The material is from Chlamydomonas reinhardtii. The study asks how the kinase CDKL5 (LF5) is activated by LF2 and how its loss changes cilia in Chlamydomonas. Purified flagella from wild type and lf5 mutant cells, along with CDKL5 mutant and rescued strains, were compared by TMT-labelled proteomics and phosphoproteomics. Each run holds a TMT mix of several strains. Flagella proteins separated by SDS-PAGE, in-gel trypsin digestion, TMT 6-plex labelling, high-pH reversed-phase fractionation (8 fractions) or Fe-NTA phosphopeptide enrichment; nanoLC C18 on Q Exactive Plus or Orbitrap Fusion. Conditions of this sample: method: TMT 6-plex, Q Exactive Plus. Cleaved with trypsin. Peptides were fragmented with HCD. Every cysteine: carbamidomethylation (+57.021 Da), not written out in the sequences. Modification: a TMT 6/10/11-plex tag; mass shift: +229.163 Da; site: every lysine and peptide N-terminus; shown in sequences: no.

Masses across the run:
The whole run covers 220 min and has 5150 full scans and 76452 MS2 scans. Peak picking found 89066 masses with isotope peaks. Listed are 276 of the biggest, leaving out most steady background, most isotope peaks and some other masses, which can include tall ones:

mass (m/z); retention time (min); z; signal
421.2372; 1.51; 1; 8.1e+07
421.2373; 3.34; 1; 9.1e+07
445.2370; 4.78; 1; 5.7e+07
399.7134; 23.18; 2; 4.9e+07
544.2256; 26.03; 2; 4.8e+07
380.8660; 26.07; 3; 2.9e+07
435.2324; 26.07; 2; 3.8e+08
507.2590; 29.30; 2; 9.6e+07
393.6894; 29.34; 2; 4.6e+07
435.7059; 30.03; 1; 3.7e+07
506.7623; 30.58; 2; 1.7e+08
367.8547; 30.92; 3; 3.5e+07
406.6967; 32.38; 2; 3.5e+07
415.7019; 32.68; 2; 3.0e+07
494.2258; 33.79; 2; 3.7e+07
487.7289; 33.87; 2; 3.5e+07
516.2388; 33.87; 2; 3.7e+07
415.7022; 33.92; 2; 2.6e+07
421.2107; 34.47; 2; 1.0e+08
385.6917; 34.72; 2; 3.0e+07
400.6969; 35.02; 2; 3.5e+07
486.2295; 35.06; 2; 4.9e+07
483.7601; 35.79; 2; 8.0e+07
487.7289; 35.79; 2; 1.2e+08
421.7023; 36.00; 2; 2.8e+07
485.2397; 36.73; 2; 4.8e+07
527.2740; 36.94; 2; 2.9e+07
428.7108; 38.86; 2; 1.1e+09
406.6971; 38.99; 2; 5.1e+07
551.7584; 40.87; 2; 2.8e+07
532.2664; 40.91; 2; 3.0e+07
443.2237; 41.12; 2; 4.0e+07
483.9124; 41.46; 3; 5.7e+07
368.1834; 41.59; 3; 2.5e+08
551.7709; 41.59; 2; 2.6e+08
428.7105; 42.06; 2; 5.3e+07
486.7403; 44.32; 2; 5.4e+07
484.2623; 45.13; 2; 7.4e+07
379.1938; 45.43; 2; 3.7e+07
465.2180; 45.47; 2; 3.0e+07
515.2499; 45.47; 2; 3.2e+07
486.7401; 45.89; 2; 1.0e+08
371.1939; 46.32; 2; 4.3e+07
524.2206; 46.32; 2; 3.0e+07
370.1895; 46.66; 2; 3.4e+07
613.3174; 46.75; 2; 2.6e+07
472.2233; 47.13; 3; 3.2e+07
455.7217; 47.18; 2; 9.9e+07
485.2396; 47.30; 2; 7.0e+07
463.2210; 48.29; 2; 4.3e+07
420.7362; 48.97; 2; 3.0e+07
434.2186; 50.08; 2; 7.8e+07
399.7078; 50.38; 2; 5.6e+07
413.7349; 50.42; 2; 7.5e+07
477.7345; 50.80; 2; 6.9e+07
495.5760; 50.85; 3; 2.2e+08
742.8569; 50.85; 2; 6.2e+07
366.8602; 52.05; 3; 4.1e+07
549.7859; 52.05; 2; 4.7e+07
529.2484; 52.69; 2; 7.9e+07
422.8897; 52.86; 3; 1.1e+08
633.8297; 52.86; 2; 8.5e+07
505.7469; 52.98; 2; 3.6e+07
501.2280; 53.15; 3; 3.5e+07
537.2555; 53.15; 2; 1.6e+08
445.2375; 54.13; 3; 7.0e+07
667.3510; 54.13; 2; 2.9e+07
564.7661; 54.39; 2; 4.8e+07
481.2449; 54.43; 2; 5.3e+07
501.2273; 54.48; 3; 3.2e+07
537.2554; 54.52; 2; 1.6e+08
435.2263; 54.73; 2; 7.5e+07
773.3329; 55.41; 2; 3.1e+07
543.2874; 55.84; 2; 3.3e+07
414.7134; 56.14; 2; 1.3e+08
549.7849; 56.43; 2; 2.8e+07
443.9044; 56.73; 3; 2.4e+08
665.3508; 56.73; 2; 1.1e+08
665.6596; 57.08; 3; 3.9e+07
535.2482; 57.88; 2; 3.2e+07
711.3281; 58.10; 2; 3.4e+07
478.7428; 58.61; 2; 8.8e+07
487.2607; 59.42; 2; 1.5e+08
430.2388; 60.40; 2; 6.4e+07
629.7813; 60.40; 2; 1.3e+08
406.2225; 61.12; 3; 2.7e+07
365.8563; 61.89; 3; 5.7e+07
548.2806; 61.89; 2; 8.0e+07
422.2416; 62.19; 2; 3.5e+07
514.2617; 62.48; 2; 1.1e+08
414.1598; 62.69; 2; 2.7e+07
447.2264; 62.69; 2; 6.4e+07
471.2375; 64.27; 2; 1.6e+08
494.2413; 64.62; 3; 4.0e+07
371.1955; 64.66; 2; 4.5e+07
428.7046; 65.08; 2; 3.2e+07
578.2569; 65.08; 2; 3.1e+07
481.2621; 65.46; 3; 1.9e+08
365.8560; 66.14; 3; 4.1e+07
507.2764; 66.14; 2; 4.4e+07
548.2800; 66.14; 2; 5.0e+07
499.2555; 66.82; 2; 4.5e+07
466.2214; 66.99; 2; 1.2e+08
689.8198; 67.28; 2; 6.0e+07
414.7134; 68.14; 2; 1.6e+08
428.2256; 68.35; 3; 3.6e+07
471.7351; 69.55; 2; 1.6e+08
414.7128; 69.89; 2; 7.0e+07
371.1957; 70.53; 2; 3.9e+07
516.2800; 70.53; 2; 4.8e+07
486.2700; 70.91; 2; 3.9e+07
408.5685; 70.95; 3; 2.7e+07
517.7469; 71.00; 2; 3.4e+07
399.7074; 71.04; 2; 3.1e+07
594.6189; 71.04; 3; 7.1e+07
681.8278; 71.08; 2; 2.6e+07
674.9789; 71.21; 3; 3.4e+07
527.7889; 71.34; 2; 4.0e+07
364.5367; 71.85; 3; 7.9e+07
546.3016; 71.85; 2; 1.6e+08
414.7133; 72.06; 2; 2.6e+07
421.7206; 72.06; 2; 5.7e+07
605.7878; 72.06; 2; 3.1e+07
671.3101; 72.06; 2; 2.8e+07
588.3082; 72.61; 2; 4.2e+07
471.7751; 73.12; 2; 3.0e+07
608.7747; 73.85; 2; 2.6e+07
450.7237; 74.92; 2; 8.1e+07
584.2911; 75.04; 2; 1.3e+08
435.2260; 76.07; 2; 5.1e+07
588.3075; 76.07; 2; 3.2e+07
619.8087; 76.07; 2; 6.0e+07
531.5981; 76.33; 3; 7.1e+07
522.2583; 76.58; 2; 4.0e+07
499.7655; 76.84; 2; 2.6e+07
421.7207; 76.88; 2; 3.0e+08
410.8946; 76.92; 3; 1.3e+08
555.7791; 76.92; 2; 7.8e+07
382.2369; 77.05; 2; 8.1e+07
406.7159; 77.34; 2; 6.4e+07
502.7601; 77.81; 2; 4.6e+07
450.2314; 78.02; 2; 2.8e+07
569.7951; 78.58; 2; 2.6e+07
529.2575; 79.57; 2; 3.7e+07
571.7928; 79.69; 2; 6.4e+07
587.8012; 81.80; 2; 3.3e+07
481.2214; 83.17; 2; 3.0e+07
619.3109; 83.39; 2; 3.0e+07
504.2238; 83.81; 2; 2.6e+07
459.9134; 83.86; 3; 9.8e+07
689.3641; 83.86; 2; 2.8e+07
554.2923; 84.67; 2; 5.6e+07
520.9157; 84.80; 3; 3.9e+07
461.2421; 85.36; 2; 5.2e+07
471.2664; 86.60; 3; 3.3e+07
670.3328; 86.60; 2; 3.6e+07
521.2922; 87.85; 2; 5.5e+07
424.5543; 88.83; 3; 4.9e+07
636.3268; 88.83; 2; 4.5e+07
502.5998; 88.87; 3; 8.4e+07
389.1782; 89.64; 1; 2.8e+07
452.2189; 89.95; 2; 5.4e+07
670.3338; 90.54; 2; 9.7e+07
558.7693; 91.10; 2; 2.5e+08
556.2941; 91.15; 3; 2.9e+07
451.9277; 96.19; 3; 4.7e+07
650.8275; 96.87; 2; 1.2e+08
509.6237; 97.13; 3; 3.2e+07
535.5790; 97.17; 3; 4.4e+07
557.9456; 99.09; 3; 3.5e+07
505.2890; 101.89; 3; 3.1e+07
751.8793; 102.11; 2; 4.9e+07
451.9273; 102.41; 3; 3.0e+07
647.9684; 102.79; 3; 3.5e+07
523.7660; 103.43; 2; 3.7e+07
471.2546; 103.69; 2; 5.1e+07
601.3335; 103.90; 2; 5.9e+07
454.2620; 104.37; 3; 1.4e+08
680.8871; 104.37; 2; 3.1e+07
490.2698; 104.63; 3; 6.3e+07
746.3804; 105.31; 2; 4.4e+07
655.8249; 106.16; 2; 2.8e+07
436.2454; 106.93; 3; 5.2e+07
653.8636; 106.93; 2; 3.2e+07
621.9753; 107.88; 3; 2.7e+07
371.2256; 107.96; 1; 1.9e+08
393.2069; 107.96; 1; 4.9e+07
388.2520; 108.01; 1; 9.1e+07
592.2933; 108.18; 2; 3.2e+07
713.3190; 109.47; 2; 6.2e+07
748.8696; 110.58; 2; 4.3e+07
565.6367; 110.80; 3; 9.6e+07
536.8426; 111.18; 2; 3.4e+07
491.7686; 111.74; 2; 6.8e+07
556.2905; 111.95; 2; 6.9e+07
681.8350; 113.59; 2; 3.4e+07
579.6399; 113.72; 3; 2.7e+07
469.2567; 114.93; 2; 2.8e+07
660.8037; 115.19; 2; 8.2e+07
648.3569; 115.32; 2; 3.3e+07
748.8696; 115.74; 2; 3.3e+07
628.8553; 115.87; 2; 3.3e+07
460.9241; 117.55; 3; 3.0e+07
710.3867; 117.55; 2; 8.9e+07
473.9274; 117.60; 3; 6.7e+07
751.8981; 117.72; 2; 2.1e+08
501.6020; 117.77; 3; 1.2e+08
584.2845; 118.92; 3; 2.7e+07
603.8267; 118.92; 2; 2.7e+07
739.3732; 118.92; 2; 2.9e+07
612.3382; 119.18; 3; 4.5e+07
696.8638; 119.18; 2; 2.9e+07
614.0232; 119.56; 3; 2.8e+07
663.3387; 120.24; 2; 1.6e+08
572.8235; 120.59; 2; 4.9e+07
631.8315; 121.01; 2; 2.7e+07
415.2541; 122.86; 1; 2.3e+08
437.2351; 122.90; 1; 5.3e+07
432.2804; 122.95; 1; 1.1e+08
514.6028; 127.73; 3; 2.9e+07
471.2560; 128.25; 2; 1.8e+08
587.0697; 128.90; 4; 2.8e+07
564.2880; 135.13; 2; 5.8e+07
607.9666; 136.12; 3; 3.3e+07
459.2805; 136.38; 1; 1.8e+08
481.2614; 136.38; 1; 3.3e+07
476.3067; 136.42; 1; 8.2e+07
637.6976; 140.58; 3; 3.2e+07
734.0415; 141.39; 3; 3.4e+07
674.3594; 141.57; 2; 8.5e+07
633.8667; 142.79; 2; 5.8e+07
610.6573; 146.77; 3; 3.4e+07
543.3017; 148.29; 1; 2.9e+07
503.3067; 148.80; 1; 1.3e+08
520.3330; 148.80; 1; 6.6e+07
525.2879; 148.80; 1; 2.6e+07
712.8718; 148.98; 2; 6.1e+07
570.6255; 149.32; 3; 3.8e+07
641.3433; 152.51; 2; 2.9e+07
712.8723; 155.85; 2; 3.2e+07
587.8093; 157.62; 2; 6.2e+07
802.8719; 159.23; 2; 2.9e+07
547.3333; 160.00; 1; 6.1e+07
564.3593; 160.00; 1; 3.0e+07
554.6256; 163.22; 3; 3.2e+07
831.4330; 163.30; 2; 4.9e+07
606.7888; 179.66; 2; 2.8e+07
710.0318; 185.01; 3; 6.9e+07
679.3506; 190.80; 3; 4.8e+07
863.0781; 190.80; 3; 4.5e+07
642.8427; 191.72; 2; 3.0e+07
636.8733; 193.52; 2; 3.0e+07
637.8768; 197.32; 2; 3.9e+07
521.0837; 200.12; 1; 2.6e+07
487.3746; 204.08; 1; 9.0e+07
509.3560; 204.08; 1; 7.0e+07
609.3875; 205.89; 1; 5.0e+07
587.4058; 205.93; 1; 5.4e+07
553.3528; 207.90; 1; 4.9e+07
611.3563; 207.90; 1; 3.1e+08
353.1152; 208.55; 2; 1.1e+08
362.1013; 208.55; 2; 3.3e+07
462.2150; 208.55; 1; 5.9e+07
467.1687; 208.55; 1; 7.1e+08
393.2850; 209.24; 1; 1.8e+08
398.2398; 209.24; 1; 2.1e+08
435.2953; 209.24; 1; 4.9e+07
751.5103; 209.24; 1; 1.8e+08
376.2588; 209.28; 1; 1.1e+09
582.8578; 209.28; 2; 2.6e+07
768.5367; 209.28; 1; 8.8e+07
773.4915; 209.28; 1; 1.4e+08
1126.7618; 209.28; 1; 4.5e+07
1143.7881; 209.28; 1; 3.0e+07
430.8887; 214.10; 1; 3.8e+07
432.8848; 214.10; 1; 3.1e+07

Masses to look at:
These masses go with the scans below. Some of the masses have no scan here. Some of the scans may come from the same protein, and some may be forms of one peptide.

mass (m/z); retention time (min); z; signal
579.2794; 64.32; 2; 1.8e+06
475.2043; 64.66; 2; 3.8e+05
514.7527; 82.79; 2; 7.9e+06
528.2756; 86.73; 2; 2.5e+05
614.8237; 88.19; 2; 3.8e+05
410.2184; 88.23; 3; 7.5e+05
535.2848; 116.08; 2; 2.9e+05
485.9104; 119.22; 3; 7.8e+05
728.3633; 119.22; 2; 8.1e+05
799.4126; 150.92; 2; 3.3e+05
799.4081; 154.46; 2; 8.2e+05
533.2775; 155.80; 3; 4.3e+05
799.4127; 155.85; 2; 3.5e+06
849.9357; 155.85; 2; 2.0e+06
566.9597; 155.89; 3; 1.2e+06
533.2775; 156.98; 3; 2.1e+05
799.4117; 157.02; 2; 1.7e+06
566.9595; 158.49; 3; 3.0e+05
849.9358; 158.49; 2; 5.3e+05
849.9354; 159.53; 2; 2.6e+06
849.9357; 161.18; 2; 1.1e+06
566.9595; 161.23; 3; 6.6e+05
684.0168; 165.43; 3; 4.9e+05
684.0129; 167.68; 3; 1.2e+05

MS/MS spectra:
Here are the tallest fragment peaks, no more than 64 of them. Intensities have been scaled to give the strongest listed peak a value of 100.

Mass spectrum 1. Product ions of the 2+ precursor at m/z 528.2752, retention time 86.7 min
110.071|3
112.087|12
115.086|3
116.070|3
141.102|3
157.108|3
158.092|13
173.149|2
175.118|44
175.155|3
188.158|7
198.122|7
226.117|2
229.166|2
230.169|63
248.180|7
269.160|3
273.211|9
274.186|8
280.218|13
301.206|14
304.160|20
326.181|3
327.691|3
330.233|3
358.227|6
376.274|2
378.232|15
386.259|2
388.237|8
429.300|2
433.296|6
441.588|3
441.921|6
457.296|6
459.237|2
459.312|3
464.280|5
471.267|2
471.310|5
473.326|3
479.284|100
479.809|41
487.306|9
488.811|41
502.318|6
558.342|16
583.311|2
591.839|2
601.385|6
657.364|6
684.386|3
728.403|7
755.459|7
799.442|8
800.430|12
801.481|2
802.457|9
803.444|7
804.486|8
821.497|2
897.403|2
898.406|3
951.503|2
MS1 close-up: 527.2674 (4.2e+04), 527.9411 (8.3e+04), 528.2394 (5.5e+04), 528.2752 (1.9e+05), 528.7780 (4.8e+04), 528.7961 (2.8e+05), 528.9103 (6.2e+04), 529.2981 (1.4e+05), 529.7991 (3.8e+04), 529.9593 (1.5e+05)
Fragment matches:
y(1)	175.118
y(2)	274.186
b(1)	301.206
b(2)	388.237
b(3)	487.306
b(4)	558.342
y(1)-H2O	157.108
y(1)-NH3	158.092
y(5)-H3PO4	471.267
y(7)-H3PO4	657.364
b(6)-H3PO4	684.386
a(1)	273.211
a(3)	459.312
parent-H3PO4^2	479.284
imm. R-NH3	112.087
whole tag	230.169
Candidate: ASVAGS(ph)VR (prob. 0.99)

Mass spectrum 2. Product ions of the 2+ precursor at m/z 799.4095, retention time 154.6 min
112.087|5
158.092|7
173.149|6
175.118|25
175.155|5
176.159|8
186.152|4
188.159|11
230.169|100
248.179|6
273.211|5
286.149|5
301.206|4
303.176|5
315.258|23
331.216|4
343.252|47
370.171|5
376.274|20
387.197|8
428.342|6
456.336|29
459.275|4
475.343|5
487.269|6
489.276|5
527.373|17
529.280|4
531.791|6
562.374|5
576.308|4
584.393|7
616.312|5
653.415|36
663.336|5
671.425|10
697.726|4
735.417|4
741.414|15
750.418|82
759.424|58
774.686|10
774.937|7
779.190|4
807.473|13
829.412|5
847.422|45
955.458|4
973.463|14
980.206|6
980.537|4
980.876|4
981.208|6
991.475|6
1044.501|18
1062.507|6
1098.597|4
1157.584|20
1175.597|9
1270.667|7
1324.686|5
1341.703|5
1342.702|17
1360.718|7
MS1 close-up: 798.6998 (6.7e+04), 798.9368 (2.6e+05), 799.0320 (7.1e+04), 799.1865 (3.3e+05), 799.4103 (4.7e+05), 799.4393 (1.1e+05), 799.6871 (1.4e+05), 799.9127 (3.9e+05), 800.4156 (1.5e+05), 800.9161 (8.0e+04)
Fragment matches:
y(1)	175.118
y(3)	303.176
y(5)	489.276
y(6)	576.308
y(7)	663.336
y(9)	847.422
b(1)	343.252
b(2)	456.336
b(3)	527.373
b(4)	584.393
y(1)-NH3	158.092
y(3)-NH3	286.149
y(9)-H2O	829.412
y(11)-H3PO4	973.463
y(12)-H3PO4	1044.501
y(13)-H3PO4	1157.584
b(5)-H3PO4	653.415
b(10)-H3PO4	1098.597
a(1)	315.258
a(2)	428.342
parent-H3PO4^2	750.418
imm. R-NH3	112.087
whole tag	230.169
Candidate: LLAGS(ph)PSSSSVAGR (prob. 0.98)

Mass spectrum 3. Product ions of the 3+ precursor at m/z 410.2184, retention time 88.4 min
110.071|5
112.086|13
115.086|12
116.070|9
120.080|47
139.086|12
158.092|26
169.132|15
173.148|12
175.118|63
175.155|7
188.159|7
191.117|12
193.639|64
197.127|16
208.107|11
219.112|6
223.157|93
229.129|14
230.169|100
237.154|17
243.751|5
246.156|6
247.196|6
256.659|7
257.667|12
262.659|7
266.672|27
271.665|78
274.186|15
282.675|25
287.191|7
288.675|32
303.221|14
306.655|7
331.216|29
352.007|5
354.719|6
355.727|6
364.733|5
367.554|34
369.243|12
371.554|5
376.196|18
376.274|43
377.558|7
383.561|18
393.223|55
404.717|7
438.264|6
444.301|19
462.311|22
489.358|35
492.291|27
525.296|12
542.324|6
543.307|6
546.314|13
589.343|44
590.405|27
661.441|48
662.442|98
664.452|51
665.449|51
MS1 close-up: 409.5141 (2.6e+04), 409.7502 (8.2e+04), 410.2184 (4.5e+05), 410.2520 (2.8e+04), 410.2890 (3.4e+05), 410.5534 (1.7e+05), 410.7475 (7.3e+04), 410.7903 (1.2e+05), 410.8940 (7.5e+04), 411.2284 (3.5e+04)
Fragment matches:
y(1)	175.118
y(2)	246.156
y(3)	393.223
y(4)	492.291
y(5)	589.343
b(1)^2	193.639
b(2)^2	237.154
y(1)-NH3	158.092
y(2)-NH3	229.129
y(3)-NH3	376.196
b(3)-H3PO4	542.324
b(3)-H3PO4^2	271.665
parent-H3PO4^3	377.558
imm. R-NH3	112.086
imm. F	120.080
whole tag	230.169
Candidate: RSS(ph)PVFAR (prob. 0.95)

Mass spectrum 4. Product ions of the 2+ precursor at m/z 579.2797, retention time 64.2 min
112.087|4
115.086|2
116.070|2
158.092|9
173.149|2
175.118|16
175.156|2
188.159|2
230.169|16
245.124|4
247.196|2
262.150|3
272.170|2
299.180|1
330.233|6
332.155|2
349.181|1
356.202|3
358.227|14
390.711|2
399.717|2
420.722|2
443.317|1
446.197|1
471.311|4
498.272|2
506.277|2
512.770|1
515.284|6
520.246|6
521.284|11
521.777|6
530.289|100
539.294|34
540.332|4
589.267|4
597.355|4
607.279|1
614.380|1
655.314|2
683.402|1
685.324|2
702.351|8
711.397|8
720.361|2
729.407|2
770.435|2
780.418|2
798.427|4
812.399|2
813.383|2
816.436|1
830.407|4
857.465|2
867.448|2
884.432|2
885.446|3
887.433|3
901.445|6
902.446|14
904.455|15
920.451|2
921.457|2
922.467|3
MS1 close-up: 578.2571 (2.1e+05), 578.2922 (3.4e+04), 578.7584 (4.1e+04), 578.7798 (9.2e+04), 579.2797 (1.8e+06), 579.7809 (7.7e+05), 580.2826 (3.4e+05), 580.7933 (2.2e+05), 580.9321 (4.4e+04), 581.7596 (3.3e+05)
Fragment matches:
y(1)	175.118
y(2)	262.150
y(3)	349.181
y(5)	520.246
b(1)	358.227
b(2)	471.311
y(1)-NH3	158.092
y(2)-NH3	245.124
y(3)-NH3	332.155
y(4)-NH3	446.197
y(6)-H3PO4	589.267
y(7)-H3PO4	702.351
b(3)-H3PO4	540.332
b(4)-H3PO4	597.355
b(5)-H3PO4	711.397
b(6)-H3PO4	798.427
a(1)	330.233
a(2)	443.317
parent-H3PO4^2	530.289
imm. R-NH3	112.087
whole tag	230.169
Candidate: QLS(ph)GNSSR (prob. 0.99)

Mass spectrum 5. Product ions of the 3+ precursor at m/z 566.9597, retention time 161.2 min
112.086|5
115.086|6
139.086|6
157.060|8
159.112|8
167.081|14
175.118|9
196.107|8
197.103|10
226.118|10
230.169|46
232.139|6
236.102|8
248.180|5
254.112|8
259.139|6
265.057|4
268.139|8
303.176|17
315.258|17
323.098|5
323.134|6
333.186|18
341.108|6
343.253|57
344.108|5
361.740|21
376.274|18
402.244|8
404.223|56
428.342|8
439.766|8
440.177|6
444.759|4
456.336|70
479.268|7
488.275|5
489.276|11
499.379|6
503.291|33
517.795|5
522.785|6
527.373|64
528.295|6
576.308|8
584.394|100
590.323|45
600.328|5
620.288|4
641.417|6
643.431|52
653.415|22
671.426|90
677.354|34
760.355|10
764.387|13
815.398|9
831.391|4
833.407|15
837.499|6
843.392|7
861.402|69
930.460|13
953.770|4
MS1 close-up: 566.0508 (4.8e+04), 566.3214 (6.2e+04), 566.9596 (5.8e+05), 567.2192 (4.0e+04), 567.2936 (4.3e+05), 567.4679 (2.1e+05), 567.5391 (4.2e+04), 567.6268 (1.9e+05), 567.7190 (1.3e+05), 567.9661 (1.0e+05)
Against scan 2, the neutral mass is about 101.05 Da heavier. Recurring here: scan 2's b(1), b(2), b(3) and b(4). Shifted by that mass: that scan's y(3) to 404.223 (y(4) here), y(5) to 590.323 (y(6) here), y(6) to 677.354 (y(7) here), y(7) to 764.387 (y(8) here).
Fragment matches:
y(3)	333.186
y(4)	404.223
y(5)	503.291
y(6)	590.323
y(7)	677.354
y(8)	764.387
b(1)	343.253
b(2)	456.336
b(3)	527.373
b(4)	584.394
b(5)	671.426
y(2)-NH3	259.139
y(9)-H3PO4	833.407
y(10)-H3PO4	930.460
b(5)-H2O	653.415
b(7)-H3PO4	837.499
a(1)	315.258
a(2)	428.342
a(3)	499.379
a(5)	643.431
int(PS(ph))	265.057
imm. R-NH3	112.086
whole tag	230.169
Candidate: LLAGSPS(ph)SSSVAGRT (prob. 0.95)

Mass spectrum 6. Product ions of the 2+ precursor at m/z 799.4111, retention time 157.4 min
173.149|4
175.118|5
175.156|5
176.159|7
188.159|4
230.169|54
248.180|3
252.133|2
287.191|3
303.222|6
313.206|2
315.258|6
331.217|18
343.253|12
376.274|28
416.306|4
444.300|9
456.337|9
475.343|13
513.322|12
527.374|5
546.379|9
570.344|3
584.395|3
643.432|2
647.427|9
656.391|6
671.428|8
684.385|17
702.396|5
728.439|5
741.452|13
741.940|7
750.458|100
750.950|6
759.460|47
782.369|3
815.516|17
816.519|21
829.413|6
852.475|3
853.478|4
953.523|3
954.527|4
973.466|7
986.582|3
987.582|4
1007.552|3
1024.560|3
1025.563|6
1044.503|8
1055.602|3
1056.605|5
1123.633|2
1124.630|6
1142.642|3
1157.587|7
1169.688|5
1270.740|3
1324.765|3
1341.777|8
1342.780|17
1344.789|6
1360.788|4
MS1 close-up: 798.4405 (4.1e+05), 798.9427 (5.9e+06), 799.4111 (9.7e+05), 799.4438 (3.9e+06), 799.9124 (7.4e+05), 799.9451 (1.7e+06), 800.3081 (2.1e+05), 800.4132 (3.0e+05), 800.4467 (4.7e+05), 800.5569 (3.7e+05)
Fragment matches:
y(1)	175.118
b(1)	343.253
b(2)	456.337
b(3)	527.374
b(4)	584.395
b(5)	671.428
y(9)-H3PO4	829.413
y(11)-H3PO4	973.466
y(12)-H3PO4	1044.503
y(13)-H3PO4	1157.587
a(1)	315.258
a(5)	643.432
whole tag	230.169
Candidate: LLAGSPSS(ph)SSVAGR (prob. 0.25) / LLAGSPSSS(ph)SVAGR (prob. 0.20) / LLAGSPSSSS(ph)VAGR (prob. 0.20) / LLAGSPS(ph)SSSVAGR (prob. 0.20)
The peaks do not settle the modification site.

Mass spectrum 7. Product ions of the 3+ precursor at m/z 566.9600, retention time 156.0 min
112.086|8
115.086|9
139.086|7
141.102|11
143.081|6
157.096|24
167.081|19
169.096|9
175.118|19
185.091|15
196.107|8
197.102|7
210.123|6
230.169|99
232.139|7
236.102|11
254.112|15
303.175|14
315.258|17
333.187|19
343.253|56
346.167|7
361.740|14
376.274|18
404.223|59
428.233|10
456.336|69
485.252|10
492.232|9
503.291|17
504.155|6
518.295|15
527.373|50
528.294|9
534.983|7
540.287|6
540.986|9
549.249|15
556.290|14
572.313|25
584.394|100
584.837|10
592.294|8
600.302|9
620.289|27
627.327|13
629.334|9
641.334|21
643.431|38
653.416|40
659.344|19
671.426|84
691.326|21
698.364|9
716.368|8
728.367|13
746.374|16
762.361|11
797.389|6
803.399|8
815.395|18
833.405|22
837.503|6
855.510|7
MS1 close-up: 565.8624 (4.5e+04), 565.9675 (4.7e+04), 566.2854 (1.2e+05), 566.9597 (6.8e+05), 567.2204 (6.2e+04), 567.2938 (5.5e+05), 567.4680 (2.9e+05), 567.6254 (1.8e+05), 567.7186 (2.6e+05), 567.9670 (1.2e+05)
The same precursor as scan 5, but 5 min earlier. A modification may sit on another residue here, which would move the fragments between the two sites. The peaks in common include scan 5's b(1), b(2), b(3), b(4), b(5), y(3), y(4) and y(5).
Fragment matches:
y(3)	333.187
y(4)	404.223
y(5)	503.291
b(1)	343.253
b(2)	456.336
b(3)	527.373
b(4)	584.394
b(5)	671.426
b(7)	855.510
y(6)-H3PO4	572.313
y(7)-H3PO4	659.344
y(8)-H3PO4	746.374
y(9)-H3PO4	833.405
b(5)-H2O	653.416
b(7)-H2O	837.503
a(1)	315.258
a(5)	643.431
int(SP-CO)	157.096
int(SP-H2O)	167.081
int(SP)	185.091
imm. R-NH3	112.086
whole tag	230.169
Candidate: LLAGSPSSSS(ph)VAGRT (prob. 0.85) / LLAGSPSSS(ph)SVAGRT (prob. 0.10)
The peaks do not settle the modification site.

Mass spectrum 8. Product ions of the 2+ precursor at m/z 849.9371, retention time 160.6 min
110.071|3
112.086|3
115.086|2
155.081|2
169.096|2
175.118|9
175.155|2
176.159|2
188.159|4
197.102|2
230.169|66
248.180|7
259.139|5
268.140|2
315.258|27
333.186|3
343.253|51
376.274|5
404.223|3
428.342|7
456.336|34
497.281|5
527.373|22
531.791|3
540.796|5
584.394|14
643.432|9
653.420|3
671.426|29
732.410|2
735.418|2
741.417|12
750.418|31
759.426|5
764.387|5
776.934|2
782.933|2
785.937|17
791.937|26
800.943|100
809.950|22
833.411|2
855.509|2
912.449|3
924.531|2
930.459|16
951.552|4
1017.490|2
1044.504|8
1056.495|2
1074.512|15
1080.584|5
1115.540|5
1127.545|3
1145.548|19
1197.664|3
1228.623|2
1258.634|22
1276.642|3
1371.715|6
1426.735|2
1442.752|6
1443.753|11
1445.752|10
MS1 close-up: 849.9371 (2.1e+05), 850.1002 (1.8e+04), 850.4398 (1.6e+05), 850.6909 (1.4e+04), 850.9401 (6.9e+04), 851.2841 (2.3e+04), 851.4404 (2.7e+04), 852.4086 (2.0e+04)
Fragment matches:
y(3)	333.186
y(4)	404.223
y(8)	764.387
b(1)	343.253
b(2)	456.336
b(3)	527.373
b(4)	584.394
b(5)	671.426
y(2)-NH3	259.139
y(9)-H3PO4	833.411
y(10)-H3PO4	930.459
y(11)-H3PO4	1017.490
y(12)-H3PO4	1074.512
y(13)-H3PO4	1145.548
y(14)-H3PO4	1258.634
b(5)-H2O	653.420
b(8)-H3PO4	924.531
b(11)-H3PO4	1197.664
b(14)-H3PO4^2	741.417
a(1)	315.258
a(2)	428.342
a(5)	643.432
parent-H3PO4^2	800.943
imm. R-NH3	112.086
whole tag	230.169
Candidate: LLAGSPS(ph)SSSVAGRT (prob. 0.45) / LLAGSPSS(ph)SSVAGRT (prob. 0.20) / LLAGSPSSSS(ph)VAGRT (prob. 0.20) / LLAGSPSSS(ph)SVAGRT (prob. 0.15)
The peaks do not settle the modification site.

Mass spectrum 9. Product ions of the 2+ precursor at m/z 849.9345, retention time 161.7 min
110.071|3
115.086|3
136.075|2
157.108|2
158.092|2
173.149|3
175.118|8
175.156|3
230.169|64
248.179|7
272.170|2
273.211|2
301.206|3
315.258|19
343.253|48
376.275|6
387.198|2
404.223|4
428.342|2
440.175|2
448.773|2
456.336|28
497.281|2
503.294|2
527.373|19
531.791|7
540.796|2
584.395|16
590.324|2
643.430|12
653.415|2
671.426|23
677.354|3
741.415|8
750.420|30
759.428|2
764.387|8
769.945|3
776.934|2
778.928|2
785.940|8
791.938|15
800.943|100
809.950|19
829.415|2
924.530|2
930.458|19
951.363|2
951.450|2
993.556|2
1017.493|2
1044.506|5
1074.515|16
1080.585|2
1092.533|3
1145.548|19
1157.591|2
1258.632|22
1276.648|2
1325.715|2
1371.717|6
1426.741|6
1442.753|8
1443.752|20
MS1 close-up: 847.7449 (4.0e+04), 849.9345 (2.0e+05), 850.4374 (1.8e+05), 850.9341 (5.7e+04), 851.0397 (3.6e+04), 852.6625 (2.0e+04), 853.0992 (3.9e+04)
The same neutral mass as scan 5, in a different charge state and at about the same time. Shared peaks include that scan's b(3), b(4), b(5), y(4), y(5), y(6), y(7) and y(8).
Fragment matches:
y(4)	404.223
y(5)	503.294
y(6)	590.324
y(7)	677.354
y(8)	764.387
b(1)	343.253
b(2)	456.336
b(3)	527.373
b(4)	584.395
b(5)	671.426
y(4)-NH3	387.198
y(10)-H3PO4	930.458
y(11)-H3PO4	1017.493
y(12)-H3PO4	1074.515
y(13)-H3PO4	1145.548
y(14)-H3PO4	1258.632
b(5)-H2O	653.415
b(8)-H3PO4	924.530
b(13)-H3PO4	1325.715
b(14)-H3PO4^2	741.415
a(1)	315.258
a(2)	428.342
a(5)	643.430
parent-H3PO4^2	800.943
whole tag	230.169
Candidate: LLAGSPS(ph)SSSVAGRT (prob. 0.95)

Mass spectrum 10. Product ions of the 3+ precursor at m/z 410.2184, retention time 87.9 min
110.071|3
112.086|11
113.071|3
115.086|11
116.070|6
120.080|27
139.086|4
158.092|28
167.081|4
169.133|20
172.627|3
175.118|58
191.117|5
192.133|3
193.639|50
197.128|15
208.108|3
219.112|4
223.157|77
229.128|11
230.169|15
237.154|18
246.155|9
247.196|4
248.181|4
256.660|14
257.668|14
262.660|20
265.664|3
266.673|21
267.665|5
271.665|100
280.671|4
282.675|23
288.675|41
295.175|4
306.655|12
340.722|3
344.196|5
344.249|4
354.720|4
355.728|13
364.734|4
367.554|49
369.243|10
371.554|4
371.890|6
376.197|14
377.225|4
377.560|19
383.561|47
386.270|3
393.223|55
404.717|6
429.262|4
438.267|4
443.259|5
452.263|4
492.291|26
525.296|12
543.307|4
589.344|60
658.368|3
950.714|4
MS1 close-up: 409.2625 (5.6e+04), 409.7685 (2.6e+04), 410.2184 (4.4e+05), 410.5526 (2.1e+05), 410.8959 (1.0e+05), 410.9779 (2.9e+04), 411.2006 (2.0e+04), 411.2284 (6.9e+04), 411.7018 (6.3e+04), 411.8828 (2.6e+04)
Same precursor as scan 3. Recurring here: that scan's b(1)^2, b(2)^2, y(1), y(2), y(3), y(4) and y(5).
Fragment matches:
y(1)	175.118
y(2)	246.155
y(3)	393.223
y(4)	492.291
y(5)	589.344
y(5)^2	295.175
b(1)	386.270
b(1)^2	193.639
b(2)^2	237.154
y(1)-NH3	158.092
y(2)-NH3	229.128
y(3)-NH3	376.197
y(6)-H3PO4	658.368
b(3)-H3PO4^2	271.665
b(6)-H3PO4^2	443.259
parent-H3PO4^3	377.560
int(PV-CO)	169.133
int(FA-CO)	191.117
int(PV)	197.128
int(FA)	219.112
int(PVF)	344.196
imm. R-NH3	112.086
imm. F	120.080
whole tag	230.169
Candidate: RSS(ph)PVFAR (prob. 0.98)

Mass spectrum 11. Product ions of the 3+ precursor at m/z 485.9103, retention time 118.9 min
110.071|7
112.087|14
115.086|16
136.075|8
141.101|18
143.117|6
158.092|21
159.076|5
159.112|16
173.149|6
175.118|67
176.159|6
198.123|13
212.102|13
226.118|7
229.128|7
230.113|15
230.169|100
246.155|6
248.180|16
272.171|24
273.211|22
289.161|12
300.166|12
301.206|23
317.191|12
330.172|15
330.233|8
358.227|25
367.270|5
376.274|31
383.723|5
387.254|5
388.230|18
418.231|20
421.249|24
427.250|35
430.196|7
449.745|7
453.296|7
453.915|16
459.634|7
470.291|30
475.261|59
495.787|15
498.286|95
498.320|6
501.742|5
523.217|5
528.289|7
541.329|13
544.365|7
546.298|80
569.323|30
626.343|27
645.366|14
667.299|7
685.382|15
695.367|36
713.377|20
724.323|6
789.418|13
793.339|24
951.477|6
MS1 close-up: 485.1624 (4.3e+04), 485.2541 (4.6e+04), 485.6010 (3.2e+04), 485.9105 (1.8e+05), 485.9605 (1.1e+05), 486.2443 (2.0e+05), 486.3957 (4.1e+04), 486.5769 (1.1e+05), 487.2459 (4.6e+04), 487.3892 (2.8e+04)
Fragment matches:
y(1)	175.118
y(2)	246.155
y(3)	317.191
y(4)	388.230
y(5)	475.261
y(6)	546.298
y(7)	645.366
y(9)	789.418
b(1)	301.206
b(2)	358.227
b(5)	667.299
b(6)	724.323
y(1)-NH3	158.092
y(2)-NH3	229.128
y(3)-NH3	300.166
y(6)-H2O	528.289
b(3)-H3PO4	427.250
b(4)-H3PO4	498.286
b(5)-H3PO4	569.323
b(6)-H3PO4	626.343
b(7)-H3PO4	713.377
b(7)-H2O	793.339
a(1)	273.211
a(2)	330.233
int(AS)	159.076
int(ASA-H2O)	212.102
int(ASA)	230.113
imm. R-NH3	112.087
whole tag	230.169
Candidate: AGS(ph)AAGSVASAAAR (prob. 0.99)

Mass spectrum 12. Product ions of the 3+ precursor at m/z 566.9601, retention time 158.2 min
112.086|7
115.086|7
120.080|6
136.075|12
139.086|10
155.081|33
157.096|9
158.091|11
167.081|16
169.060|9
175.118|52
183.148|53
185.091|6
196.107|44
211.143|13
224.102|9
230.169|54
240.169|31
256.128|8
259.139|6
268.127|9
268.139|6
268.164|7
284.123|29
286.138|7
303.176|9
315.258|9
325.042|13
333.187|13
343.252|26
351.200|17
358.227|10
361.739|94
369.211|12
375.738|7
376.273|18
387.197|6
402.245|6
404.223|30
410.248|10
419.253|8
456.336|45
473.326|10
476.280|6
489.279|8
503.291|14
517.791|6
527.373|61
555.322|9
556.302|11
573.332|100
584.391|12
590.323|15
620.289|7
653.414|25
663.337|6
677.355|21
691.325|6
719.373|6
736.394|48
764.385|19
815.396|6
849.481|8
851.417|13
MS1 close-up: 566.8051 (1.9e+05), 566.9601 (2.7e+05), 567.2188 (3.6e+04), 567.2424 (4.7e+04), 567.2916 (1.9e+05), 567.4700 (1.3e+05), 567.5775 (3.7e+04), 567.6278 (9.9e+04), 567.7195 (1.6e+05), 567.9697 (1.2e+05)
The same precursor as scan 7, but 2 min later. A modification may sit on another residue here, which would move the fragments between the two sites. Shared peaks include that scan's b(1), b(2), b(3), b(4), y(3), y(4) and y(5).
Fragment matches:
y(3)	333.187
y(4)	404.223
y(5)	503.291
y(6)	590.323
y(7)	677.355
y(8)	764.385
y(9)	851.417
b(1)	343.252
b(2)	456.336
b(3)	527.373
b(4)	584.391
y(2)-NH3	259.139
y(3)-H2O^2	158.091
y(4)-NH3	387.197
b(5)-H3PO4	653.414
a(1)	315.258
imm. R-NH3	112.086
whole tag	230.169
Candidate: LLAGS(ph)PSSSSVAGRT (prob. 0.99)

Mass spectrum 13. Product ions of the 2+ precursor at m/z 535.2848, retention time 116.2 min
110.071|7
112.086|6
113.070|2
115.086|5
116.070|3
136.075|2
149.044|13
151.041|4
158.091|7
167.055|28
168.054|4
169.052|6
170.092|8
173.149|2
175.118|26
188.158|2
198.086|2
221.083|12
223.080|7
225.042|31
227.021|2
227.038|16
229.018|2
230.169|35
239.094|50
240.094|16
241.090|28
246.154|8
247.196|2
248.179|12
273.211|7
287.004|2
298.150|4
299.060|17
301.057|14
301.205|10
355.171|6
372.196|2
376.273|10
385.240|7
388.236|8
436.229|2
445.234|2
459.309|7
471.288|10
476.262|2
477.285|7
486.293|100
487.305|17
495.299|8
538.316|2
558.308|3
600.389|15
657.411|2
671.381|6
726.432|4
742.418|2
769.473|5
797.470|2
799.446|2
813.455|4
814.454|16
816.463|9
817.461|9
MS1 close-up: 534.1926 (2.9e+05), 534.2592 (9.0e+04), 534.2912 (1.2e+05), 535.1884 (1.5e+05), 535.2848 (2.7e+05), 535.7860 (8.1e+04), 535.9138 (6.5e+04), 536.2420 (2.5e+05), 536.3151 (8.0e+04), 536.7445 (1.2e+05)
Fragment matches:
y(1)	175.118
y(2)	246.154
b(1)	301.205
b(2)	388.236
b(3)	487.305
b(4)	600.389
b(5)	657.411
y(1)-NH3	158.091
y(4)-H3PO4	372.196
y(7)-H3PO4	671.381
b(6)-H3PO4	726.432
b(7)-H3PO4	797.470
a(1)	273.211
a(3)	459.309
parent-H3PO4^2	486.293
imm. R-NH3	112.086
whole tag	230.169
Candidate: ASVLGS(ph)AR (prob. 0.99)

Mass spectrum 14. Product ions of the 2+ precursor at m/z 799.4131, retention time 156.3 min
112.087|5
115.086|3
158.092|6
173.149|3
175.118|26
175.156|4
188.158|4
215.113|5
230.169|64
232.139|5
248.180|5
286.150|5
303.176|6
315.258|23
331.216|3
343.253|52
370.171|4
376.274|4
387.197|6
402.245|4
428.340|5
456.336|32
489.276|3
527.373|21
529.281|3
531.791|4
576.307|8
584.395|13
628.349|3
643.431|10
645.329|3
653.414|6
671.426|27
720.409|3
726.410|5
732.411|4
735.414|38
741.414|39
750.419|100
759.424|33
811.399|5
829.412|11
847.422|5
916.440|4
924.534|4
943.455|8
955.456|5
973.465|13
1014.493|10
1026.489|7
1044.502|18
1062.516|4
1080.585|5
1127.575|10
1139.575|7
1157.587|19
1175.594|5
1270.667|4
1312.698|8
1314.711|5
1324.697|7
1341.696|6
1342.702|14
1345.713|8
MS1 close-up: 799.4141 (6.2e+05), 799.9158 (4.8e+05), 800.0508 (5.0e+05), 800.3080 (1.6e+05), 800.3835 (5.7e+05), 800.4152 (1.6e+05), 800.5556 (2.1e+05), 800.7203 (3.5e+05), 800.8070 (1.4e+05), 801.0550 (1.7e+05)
Same precursor as scan 2, but 2 min later. A modification may sit on another residue here, which would move the fragments between the two sites. Shared peaks include scan 2's b(1), b(2), b(3), b(4), y(1), y(3), y(5) and y(6).
Fragment matches:
y(1)	175.118
y(2)	232.139
y(3)	303.176
y(4)	402.245
y(5)	489.276
y(6)	576.307
b(1)	343.253
b(2)	456.336
b(3)	527.373
b(4)	584.395
b(5)	671.426
y(1)-NH3	158.092
y(2)-NH3	215.113
y(3)-NH3	286.150
y(7)-H3PO4	645.329
y(9)-H3PO4	829.412
y(10)-H3PO4	916.440
y(11)-H3PO4	973.465
y(12)-H3PO4	1044.502
y(13)-H3PO4	1157.587
b(5)-H2O	653.414
b(8)-H3PO4	924.534
a(1)	315.258
a(2)	428.340
a(5)	643.431
parent-H3PO4^2	750.419
imm. R-NH3	112.087
whole tag	230.169
Candidate: LLAGSPSS(ph)SSVAGR (prob. 0.65) / LLAGSPS(ph)SSSVAGR (prob. 0.20) / LLAGS(ph)PSSSSVAGR (prob. 0.10)
The peaks do not settle the modification site.

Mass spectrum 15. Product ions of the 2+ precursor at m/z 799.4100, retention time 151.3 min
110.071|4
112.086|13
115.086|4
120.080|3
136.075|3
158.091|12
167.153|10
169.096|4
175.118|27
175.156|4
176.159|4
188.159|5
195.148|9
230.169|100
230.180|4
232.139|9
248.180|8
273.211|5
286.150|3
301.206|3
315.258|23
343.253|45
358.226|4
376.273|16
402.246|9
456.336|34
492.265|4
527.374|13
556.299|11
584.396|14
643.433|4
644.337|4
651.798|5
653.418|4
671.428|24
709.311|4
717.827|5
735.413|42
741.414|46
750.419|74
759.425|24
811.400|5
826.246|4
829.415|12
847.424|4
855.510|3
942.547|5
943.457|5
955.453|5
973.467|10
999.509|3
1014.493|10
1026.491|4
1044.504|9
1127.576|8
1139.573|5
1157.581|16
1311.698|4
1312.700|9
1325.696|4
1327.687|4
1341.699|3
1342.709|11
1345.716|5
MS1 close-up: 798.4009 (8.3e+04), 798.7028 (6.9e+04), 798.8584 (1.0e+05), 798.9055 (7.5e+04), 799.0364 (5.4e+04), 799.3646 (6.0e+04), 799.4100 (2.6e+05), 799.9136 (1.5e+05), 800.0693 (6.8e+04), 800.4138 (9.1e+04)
The same precursor as scan 2, but 3 min earlier. A modification may sit on another residue here, which would move the fragments between the two sites. The peaks in common include scan 2's b(1), b(2), b(3), b(4) and y(1).
Fragment matches:
y(1)	175.118
y(2)	232.139
y(4)	402.246
b(1)	343.253
b(2)	456.336
b(3)	527.374
b(4)	584.396
b(5)	671.428
b(7)	855.510
b(8)	942.547
y(1)-NH3	158.091
y(3)-NH3	286.150
y(9)-H3PO4	829.415
y(11)-H3PO4	973.467
y(12)-H3PO4	1044.504
y(13)-H3PO4	1157.581
b(5)-H2O	653.418
a(1)	315.258
a(5)	643.433
parent-H3PO4^2	750.419
imm. R-NH3	112.086
whole tag	230.169
Candidate: LLAGSPSSSS(ph)VAGR (prob. 0.60) / LLAGSPSSS(ph)SVAGR (prob. 0.30) / LLAGSPSS(ph)SSVAGR (prob. 0.05)
The peaks do not settle the modification site.

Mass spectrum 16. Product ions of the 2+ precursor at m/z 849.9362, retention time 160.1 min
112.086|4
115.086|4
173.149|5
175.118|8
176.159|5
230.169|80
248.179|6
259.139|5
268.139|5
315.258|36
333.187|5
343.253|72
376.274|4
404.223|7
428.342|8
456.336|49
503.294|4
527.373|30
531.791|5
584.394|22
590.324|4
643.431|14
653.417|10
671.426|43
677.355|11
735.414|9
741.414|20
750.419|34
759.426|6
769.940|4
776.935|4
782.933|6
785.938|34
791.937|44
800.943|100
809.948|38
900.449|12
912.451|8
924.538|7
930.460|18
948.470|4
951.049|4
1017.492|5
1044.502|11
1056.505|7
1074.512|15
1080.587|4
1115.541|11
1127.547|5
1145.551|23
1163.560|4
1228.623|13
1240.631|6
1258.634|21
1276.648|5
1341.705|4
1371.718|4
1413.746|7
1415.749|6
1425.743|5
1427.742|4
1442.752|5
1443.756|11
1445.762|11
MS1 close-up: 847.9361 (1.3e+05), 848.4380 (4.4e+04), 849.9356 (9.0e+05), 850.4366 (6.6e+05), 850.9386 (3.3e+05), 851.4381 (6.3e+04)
The same neutral mass as scan 7, at another charge, but 4 min later. A modification may sit on another residue here, which would move the fragments between the two sites. Shared peaks include scan 7's b(1), b(2), b(3), b(4), b(5), y(3), y(4) and y(5).
Fragment matches:
y(3)	333.187
y(4)	404.223
y(5)	503.294
y(6)	590.324
y(7)	677.355
b(1)	343.253
b(2)	456.336
b(3)	527.373
b(4)	584.394
b(5)	671.426
y(2)-NH3	259.139
y(10)-H3PO4	930.460
y(11)-H3PO4	1017.492
y(12)-H3PO4	1074.512
y(13)-H3PO4	1145.551
y(14)-H3PO4	1258.634
b(5)-H2O	653.417
b(8)-H3PO4	924.538
b(14)-H3PO4^2	741.414
a(1)	315.258
a(2)	428.342
a(5)	643.431
parent-H3PO4^2	800.943
imm. R-NH3	112.086
whole tag	230.169
Candidate: LLAGSPSS(ph)SSVAGRT (prob. 0.55) / LLAGSPS(ph)SSSVAGRT (prob. 0.35) / LLAGS(ph)PSSSSVAGRT (prob. 0.05)
The peaks do not settle the modification site.

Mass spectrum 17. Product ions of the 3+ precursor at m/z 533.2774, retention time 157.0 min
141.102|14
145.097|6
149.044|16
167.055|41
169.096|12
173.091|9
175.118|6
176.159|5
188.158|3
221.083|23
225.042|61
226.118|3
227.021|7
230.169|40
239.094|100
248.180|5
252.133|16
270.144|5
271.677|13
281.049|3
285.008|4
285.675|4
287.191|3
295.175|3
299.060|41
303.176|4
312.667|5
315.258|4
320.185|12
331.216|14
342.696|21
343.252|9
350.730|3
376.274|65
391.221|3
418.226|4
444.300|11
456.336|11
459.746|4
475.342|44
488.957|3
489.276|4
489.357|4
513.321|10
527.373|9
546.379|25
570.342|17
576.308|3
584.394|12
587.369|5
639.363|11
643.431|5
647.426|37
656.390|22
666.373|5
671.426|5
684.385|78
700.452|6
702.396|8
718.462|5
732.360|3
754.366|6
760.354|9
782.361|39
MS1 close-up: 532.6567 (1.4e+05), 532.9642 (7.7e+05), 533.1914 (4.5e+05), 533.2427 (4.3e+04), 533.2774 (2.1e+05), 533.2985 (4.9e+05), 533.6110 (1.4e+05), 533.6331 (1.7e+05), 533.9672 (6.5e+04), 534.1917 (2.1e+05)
Fragment matches:
y(1)	175.118
y(3)	303.176
y(5)	489.276
y(6)	576.308
b(1)	343.252
b(2)	456.336
b(3)	527.373
b(4)	584.394
b(5)	671.426
y(8)-H3PO4	732.360
a(1)	315.258
a(5)	643.431
whole tag	230.169
Candidate: LLAGSPS(ph)SSSVAGR (prob. 0.40) / LLAGSPSS(ph)SSVAGR (prob. 0.40) / LLAGSPSSS(ph)SVAGR (prob. 0.05)
The peaks do not settle the modification site.

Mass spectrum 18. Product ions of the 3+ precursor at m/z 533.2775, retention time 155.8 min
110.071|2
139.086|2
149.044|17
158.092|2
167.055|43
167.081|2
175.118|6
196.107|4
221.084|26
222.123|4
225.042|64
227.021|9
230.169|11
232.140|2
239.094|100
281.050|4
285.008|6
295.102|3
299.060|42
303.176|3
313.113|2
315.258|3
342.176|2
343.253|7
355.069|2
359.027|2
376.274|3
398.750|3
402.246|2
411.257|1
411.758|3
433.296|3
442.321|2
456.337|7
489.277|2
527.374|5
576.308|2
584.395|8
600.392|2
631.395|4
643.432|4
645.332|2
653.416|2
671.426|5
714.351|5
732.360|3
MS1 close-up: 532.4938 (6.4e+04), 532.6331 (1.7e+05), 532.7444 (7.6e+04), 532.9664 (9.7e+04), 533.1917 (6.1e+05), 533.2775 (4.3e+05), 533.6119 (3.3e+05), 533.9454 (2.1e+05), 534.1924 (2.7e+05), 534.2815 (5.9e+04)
Same neutral mass as scan 2, at another charge. A modification may sit on another residue here, which would move the fragments between the two sites. Recurring here: scan 2's b(1), b(2), b(3), b(4), y(1), y(3), y(5) and y(6).
Fragment matches:
y(1)	175.118
y(2)	232.140
y(3)	303.176
y(4)	402.246
y(5)	489.277
y(6)	576.308
b(1)	343.253
b(2)	456.337
b(3)	527.374
b(4)	584.395
b(5)	671.426
y(1)-NH3	158.092
y(7)-H3PO4	645.332
y(8)-H3PO4	732.360
b(5)-H2O	653.416
a(1)	315.258
a(5)	643.432
whole tag	230.169
Candidate: LLAGSPSS(ph)SSVAGR (prob. 0.55) / LLAGSPS(ph)SSSVAGR (prob. 0.30)
The peaks do not settle the modification site.

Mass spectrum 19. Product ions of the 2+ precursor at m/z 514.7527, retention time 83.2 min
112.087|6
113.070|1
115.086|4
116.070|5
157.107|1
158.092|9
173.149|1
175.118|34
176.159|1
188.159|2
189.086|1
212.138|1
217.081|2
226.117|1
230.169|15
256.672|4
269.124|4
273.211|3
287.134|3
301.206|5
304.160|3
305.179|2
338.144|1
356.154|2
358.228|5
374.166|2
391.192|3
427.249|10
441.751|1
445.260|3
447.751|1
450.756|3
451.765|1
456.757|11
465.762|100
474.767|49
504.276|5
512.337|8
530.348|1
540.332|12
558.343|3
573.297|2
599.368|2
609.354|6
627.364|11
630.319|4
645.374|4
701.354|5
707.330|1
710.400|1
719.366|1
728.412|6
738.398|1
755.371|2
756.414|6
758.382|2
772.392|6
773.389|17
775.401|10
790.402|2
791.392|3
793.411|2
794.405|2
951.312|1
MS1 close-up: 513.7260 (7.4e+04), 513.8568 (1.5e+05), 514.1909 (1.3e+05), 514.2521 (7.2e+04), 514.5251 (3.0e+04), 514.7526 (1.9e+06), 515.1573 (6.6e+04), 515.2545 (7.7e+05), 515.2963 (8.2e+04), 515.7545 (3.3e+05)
Fragment matches:
y(1)	175.118
y(2)	304.160
y(3)	391.192
y(4)	504.276
b(1)	301.206
b(2)	358.228
y(1)-H2O	157.107
y(1)-NH3	158.092
y(2)-NH3	287.134
y(3)-NH3	374.166
y(5)-H3PO4	573.297
y(6)-H3PO4	630.319
b(3)-H3PO4	427.249
b(4)-H3PO4	540.332
b(5)-H3PO4	627.364
b(5)-H2O	707.330
a(1)	273.211
parent-H3PO4^2	465.762
int(SE-CO)	189.086
int(SE)	217.081
imm. R-NH3	112.087
whole tag	230.169
Candidate: AGS(ph)LSER (prob. 0.99)

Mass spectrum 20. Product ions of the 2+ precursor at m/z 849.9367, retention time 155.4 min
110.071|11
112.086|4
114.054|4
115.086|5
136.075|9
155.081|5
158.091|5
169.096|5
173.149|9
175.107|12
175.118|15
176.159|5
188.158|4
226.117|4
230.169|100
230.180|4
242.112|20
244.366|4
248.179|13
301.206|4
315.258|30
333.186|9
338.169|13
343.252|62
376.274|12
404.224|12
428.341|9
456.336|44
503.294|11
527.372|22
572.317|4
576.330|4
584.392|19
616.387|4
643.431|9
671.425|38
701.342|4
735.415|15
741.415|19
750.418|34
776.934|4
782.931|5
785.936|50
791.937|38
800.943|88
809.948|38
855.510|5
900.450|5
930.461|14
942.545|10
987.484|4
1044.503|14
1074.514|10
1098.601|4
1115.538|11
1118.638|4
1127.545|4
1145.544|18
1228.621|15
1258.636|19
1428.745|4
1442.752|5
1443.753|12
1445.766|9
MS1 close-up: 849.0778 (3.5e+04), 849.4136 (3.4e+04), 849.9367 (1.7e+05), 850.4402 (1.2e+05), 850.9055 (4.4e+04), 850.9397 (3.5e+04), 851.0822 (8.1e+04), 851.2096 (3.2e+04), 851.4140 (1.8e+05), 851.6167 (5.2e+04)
The same neutral mass as scan 12, in a different charge state, but 3 min earlier. A modification may sit on another residue here, which would move the fragments between the two sites. Shared peaks include scan 12's b(1), b(2), b(3), b(4), y(3), y(4) and y(5).
Fragment matches:
y(3)	333.186
y(4)	404.224
y(5)	503.294
b(1)	343.252
b(2)	456.336
b(3)	527.372
b(4)	584.392
b(5)	671.425
b(7)	855.510
b(8)	942.545
y(6)-H3PO4	572.317
y(10)-H3PO4	930.461
y(12)-H3PO4	1074.514
y(13)-H3PO4	1145.544
y(14)-H3PO4	1258.636
b(10)-H3PO4	1098.601
b(14)-H3PO4^2	741.415
a(1)	315.258
a(2)	428.341
a(5)	643.431
parent-H3PO4^2	800.943
int(GSP)	242.112
imm. R-NH3	112.086
whole tag	230.169
Candidate: LLAGSPSSSS(ph)VAGRT (prob. 0.85) / LLAGSPSSS(ph)SVAGRT (prob. 0.15)
The peaks do not settle the modification site.

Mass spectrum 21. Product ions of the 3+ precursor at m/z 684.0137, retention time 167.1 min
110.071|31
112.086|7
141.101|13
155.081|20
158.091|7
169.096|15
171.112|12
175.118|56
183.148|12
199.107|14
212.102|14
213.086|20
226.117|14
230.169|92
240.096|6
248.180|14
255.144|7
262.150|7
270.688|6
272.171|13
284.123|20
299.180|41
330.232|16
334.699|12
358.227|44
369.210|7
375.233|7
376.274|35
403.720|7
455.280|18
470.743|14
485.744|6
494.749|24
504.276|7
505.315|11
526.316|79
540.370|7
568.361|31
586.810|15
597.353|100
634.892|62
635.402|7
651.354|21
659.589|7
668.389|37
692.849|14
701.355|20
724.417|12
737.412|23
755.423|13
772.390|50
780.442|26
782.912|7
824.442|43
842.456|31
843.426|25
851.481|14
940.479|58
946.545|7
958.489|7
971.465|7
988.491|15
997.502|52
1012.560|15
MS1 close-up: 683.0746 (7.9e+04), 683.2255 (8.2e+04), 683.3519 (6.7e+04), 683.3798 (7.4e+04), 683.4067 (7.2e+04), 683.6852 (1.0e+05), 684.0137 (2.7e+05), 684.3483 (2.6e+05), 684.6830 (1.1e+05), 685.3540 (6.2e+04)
Fragment matches:
y(1)	175.118
y(2)	262.150
y(3)	375.233
y(4)	504.276
b(3)	455.280
b(4)	526.316
b(5)	597.353
b(6)	668.389
b(7)	755.423
b(8)	842.456
b(10)	1012.560
y(1)-NH3	158.091
y(6)-H3PO4	701.355
y(7)-H3PO4	772.390
y(8)-H3PO4	843.426
y(9)-H3PO4	940.479
y(9)-H3PO4^2	470.743
y(10)-H3PO4	997.502
b(7)-H2O	737.412
b(8)-H2O	824.442
parent-H3PO4^3	651.354
int(PA-CO)	141.101
int(GP)	155.081
int(PA)	169.096
int(LG)	171.112
int(GPA)	226.117
imm. R-NH3	112.086
whole tag	230.169
Candidate: GPAAAASSLGPAAS(ph)QELSR (prob. 0.98)

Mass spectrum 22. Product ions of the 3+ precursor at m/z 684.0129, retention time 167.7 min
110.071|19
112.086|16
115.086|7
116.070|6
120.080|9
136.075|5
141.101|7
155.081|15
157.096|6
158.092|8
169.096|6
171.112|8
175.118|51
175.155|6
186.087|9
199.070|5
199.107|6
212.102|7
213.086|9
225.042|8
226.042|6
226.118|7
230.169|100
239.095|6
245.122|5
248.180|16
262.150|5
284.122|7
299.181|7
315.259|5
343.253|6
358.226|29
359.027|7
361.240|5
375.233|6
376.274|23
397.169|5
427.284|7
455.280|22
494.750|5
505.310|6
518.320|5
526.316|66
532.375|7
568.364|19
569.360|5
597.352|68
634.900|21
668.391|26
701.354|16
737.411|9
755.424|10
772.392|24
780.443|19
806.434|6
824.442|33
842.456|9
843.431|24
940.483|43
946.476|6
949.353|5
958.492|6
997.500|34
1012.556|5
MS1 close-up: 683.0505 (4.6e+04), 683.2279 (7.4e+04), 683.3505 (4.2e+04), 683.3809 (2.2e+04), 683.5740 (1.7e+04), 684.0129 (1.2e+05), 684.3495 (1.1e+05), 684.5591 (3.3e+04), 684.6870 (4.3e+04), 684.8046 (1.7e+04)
Same precursor as scan 21. The peaks in common include that scan's b(5), b(6), b(7), b(8), b(10), y(1), y(2) and y(3).
Fragment matches:
y(1)	175.118
y(2)	262.150
y(3)	375.233
b(3)	455.280
b(4)	526.316
b(5)	597.352
b(6)	668.391
b(7)	755.424
b(8)	842.456
b(10)	1012.556
y(1)-NH3	158.092
y(2)-NH3	245.122
y(6)-H3PO4	701.354
y(7)-H3PO4	772.392
y(8)-H3PO4	843.431
y(9)-H3PO4	940.483
y(10)-H3PO4	997.500
b(7)-H2O	737.411
b(8)-H2O	824.442
a(3)	427.284
a(5)	569.360
int(PA-CO)	141.101
int(GP)	155.081
int(PA)	169.096
int(LG)	171.112
int(GPA)	226.118
imm. R-NH3	112.086
whole tag	230.169
Candidate: GPAAAASSLGPAAS(ph)QELSR (prob. 0.98)

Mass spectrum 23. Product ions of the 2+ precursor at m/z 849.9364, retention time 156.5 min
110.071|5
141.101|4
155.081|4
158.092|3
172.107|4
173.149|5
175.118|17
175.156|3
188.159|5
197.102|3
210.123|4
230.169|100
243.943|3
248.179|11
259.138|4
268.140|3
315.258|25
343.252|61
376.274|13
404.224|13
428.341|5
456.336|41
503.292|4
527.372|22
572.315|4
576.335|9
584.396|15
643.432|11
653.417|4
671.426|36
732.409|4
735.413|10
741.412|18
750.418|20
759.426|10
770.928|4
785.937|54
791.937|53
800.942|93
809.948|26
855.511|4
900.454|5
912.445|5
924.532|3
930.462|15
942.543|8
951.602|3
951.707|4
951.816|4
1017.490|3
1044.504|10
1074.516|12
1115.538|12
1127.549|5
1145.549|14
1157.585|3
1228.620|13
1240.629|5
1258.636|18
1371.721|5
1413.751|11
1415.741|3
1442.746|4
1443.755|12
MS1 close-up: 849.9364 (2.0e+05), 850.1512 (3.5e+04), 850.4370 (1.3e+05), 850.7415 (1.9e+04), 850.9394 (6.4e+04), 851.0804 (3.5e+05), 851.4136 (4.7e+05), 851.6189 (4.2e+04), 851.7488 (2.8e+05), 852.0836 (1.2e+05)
Same neutral mass as scan 7, at another charge and at about the same time. Recurring here: scan 7's b(1), b(2), b(3), b(4), b(5), b(7), y(4) and y(5).
Fragment matches:
y(4)	404.224
y(5)	503.292
b(1)	343.252
b(2)	456.336
b(3)	527.372
b(4)	584.396
b(5)	671.426
b(7)	855.511
b(8)	942.543
y(2)-NH3	259.138
y(6)-H3PO4	572.315
y(10)-H3PO4	930.462
y(11)-H3PO4	1017.490
y(12)-H3PO4	1074.516
y(13)-H3PO4	1145.549
y(14)-H3PO4	1258.636
b(5)-H2O	653.417
b(8)-H2O	924.532
b(14)-H3PO4^2	741.412
a(1)	315.258
a(2)	428.341
a(5)	643.432
parent-H3PO4^2	800.942
whole tag	230.169
Candidate: LLAGSPSSSS(ph)VAGRT (prob. 0.85) / LLAGSPSSS(ph)SVAGRT (prob. 0.10)
The peaks do not settle the modification site.

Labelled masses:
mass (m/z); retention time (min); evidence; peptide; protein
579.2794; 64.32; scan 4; QLS(ph)GNSSR; TOG domain-containing protein (A0A2K3DXK9)
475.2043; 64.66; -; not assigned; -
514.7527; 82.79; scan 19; AGS(ph)LSER; TOG domain-containing protein (A0A2K3DXK9)
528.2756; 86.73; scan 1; ASVAGS(ph)VR; TOG domain-containing protein (A0A2K3DXK9)
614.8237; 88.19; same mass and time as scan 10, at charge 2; RSS(ph)PVFAR; TOG domain-containing protein (A0A2K3DXK9)
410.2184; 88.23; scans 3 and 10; RSS(ph)PVFAR; TOG domain-containing protein (A0A2K3DXK9)
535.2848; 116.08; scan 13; ASVLGS(ph)AR; TOG domain-containing protein (A0A2K3DXK9)
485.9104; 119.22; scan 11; AGS(ph)AAGSVASAAAR; TOG domain-containing protein (A0A2K3DXK9)
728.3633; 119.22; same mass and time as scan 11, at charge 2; AGS(ph)AAGSVASAAAR; TOG domain-containing protein (A0A2K3DXK9)
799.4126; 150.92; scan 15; LLAGSPSSSS(ph)VAGR (site uncertain); Cilia- and flagella-associated protein 43 (A0A2K3CWA0)
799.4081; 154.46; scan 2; LLAGS(ph)PSSSSVAGR; Cilia- and flagella-associated protein 43 (A0A2K3CWA0)
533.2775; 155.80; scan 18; LLAGSPSS(ph)SSVAGR (site uncertain); Cilia- and flagella-associated protein 43 (A0A2K3CWA0)
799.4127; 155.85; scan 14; LLAGSPSS(ph)SSVAGR (site uncertain); Cilia- and flagella-associated protein 43 (A0A2K3CWA0)
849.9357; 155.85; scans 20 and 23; LLAGSPSSSS(ph)VAGRT (site uncertain); Cilia- and flagella-associated protein 43 (A0A2K3CWA0)
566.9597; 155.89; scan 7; LLAGSPSSSS(ph)VAGRT (site uncertain); Cilia- and flagella-associated protein 43 (A0A2K3CWA0)
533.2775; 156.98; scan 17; LLAGSPS(ph)SSSVAGR (site uncertain); Cilia- and flagella-associated protein 43 (A0A2K3CWA0)
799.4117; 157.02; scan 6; LLAGSPSS(ph)SSVAGR (site uncertain); Cilia- and flagella-associated protein 43 (A0A2K3CWA0)
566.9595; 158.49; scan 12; LLAGS(ph)PSSSSVAGRT; Cilia- and flagella-associated protein 43 (A0A2K3CWA0)
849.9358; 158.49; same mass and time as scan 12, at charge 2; LLAGS(ph)PSSSSVAGRT; Cilia- and flagella-associated protein 43 (A0A2K3CWA0)
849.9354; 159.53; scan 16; LLAGSPSS(ph)SSVAGRT (site uncertain); Cilia- and flagella-associated protein 43 (A0A2K3CWA0)
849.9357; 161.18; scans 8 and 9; LLAGSPS(ph)SSSVAGRT; Cilia- and flagella-associated protein 43 (A0A2K3CWA0)
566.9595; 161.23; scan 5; LLAGSPS(ph)SSSVAGRT; Cilia- and flagella-associated protein 43 (A0A2K3CWA0)
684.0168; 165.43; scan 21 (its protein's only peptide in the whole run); GPAAAASSLGPAAS(ph)QELSR; ornithine decarboxylase (A8JA94) (rests on one peptide)
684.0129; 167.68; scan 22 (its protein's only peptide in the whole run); GPAAAASSLGPAAS(ph)QELSR; ornithine decarboxylase (A8JA94) (rests on one peptide)

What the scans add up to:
- Scans 1, 3, 4, 10, 11, 13 and 19: 6 peptides of TOG domain-containing protein (CHLRE_03g178700v5, A0A2K3DXK9). These scans cover residues 443-457, 589-596, 1169-1182, 1215-1222 and 1252-1259 of its 1334 residues.
- Scans 2, 5, 6, 7, 8, 9, 12, 14, 15, 16, 17, 18, 20 and 23: 2 peptides of Cilia- and flagella-associated protein 43 (CHLRE_16g691440v5, A0A2K3CWA0). These scans cover residues 1936-1950 of its 1950 residues.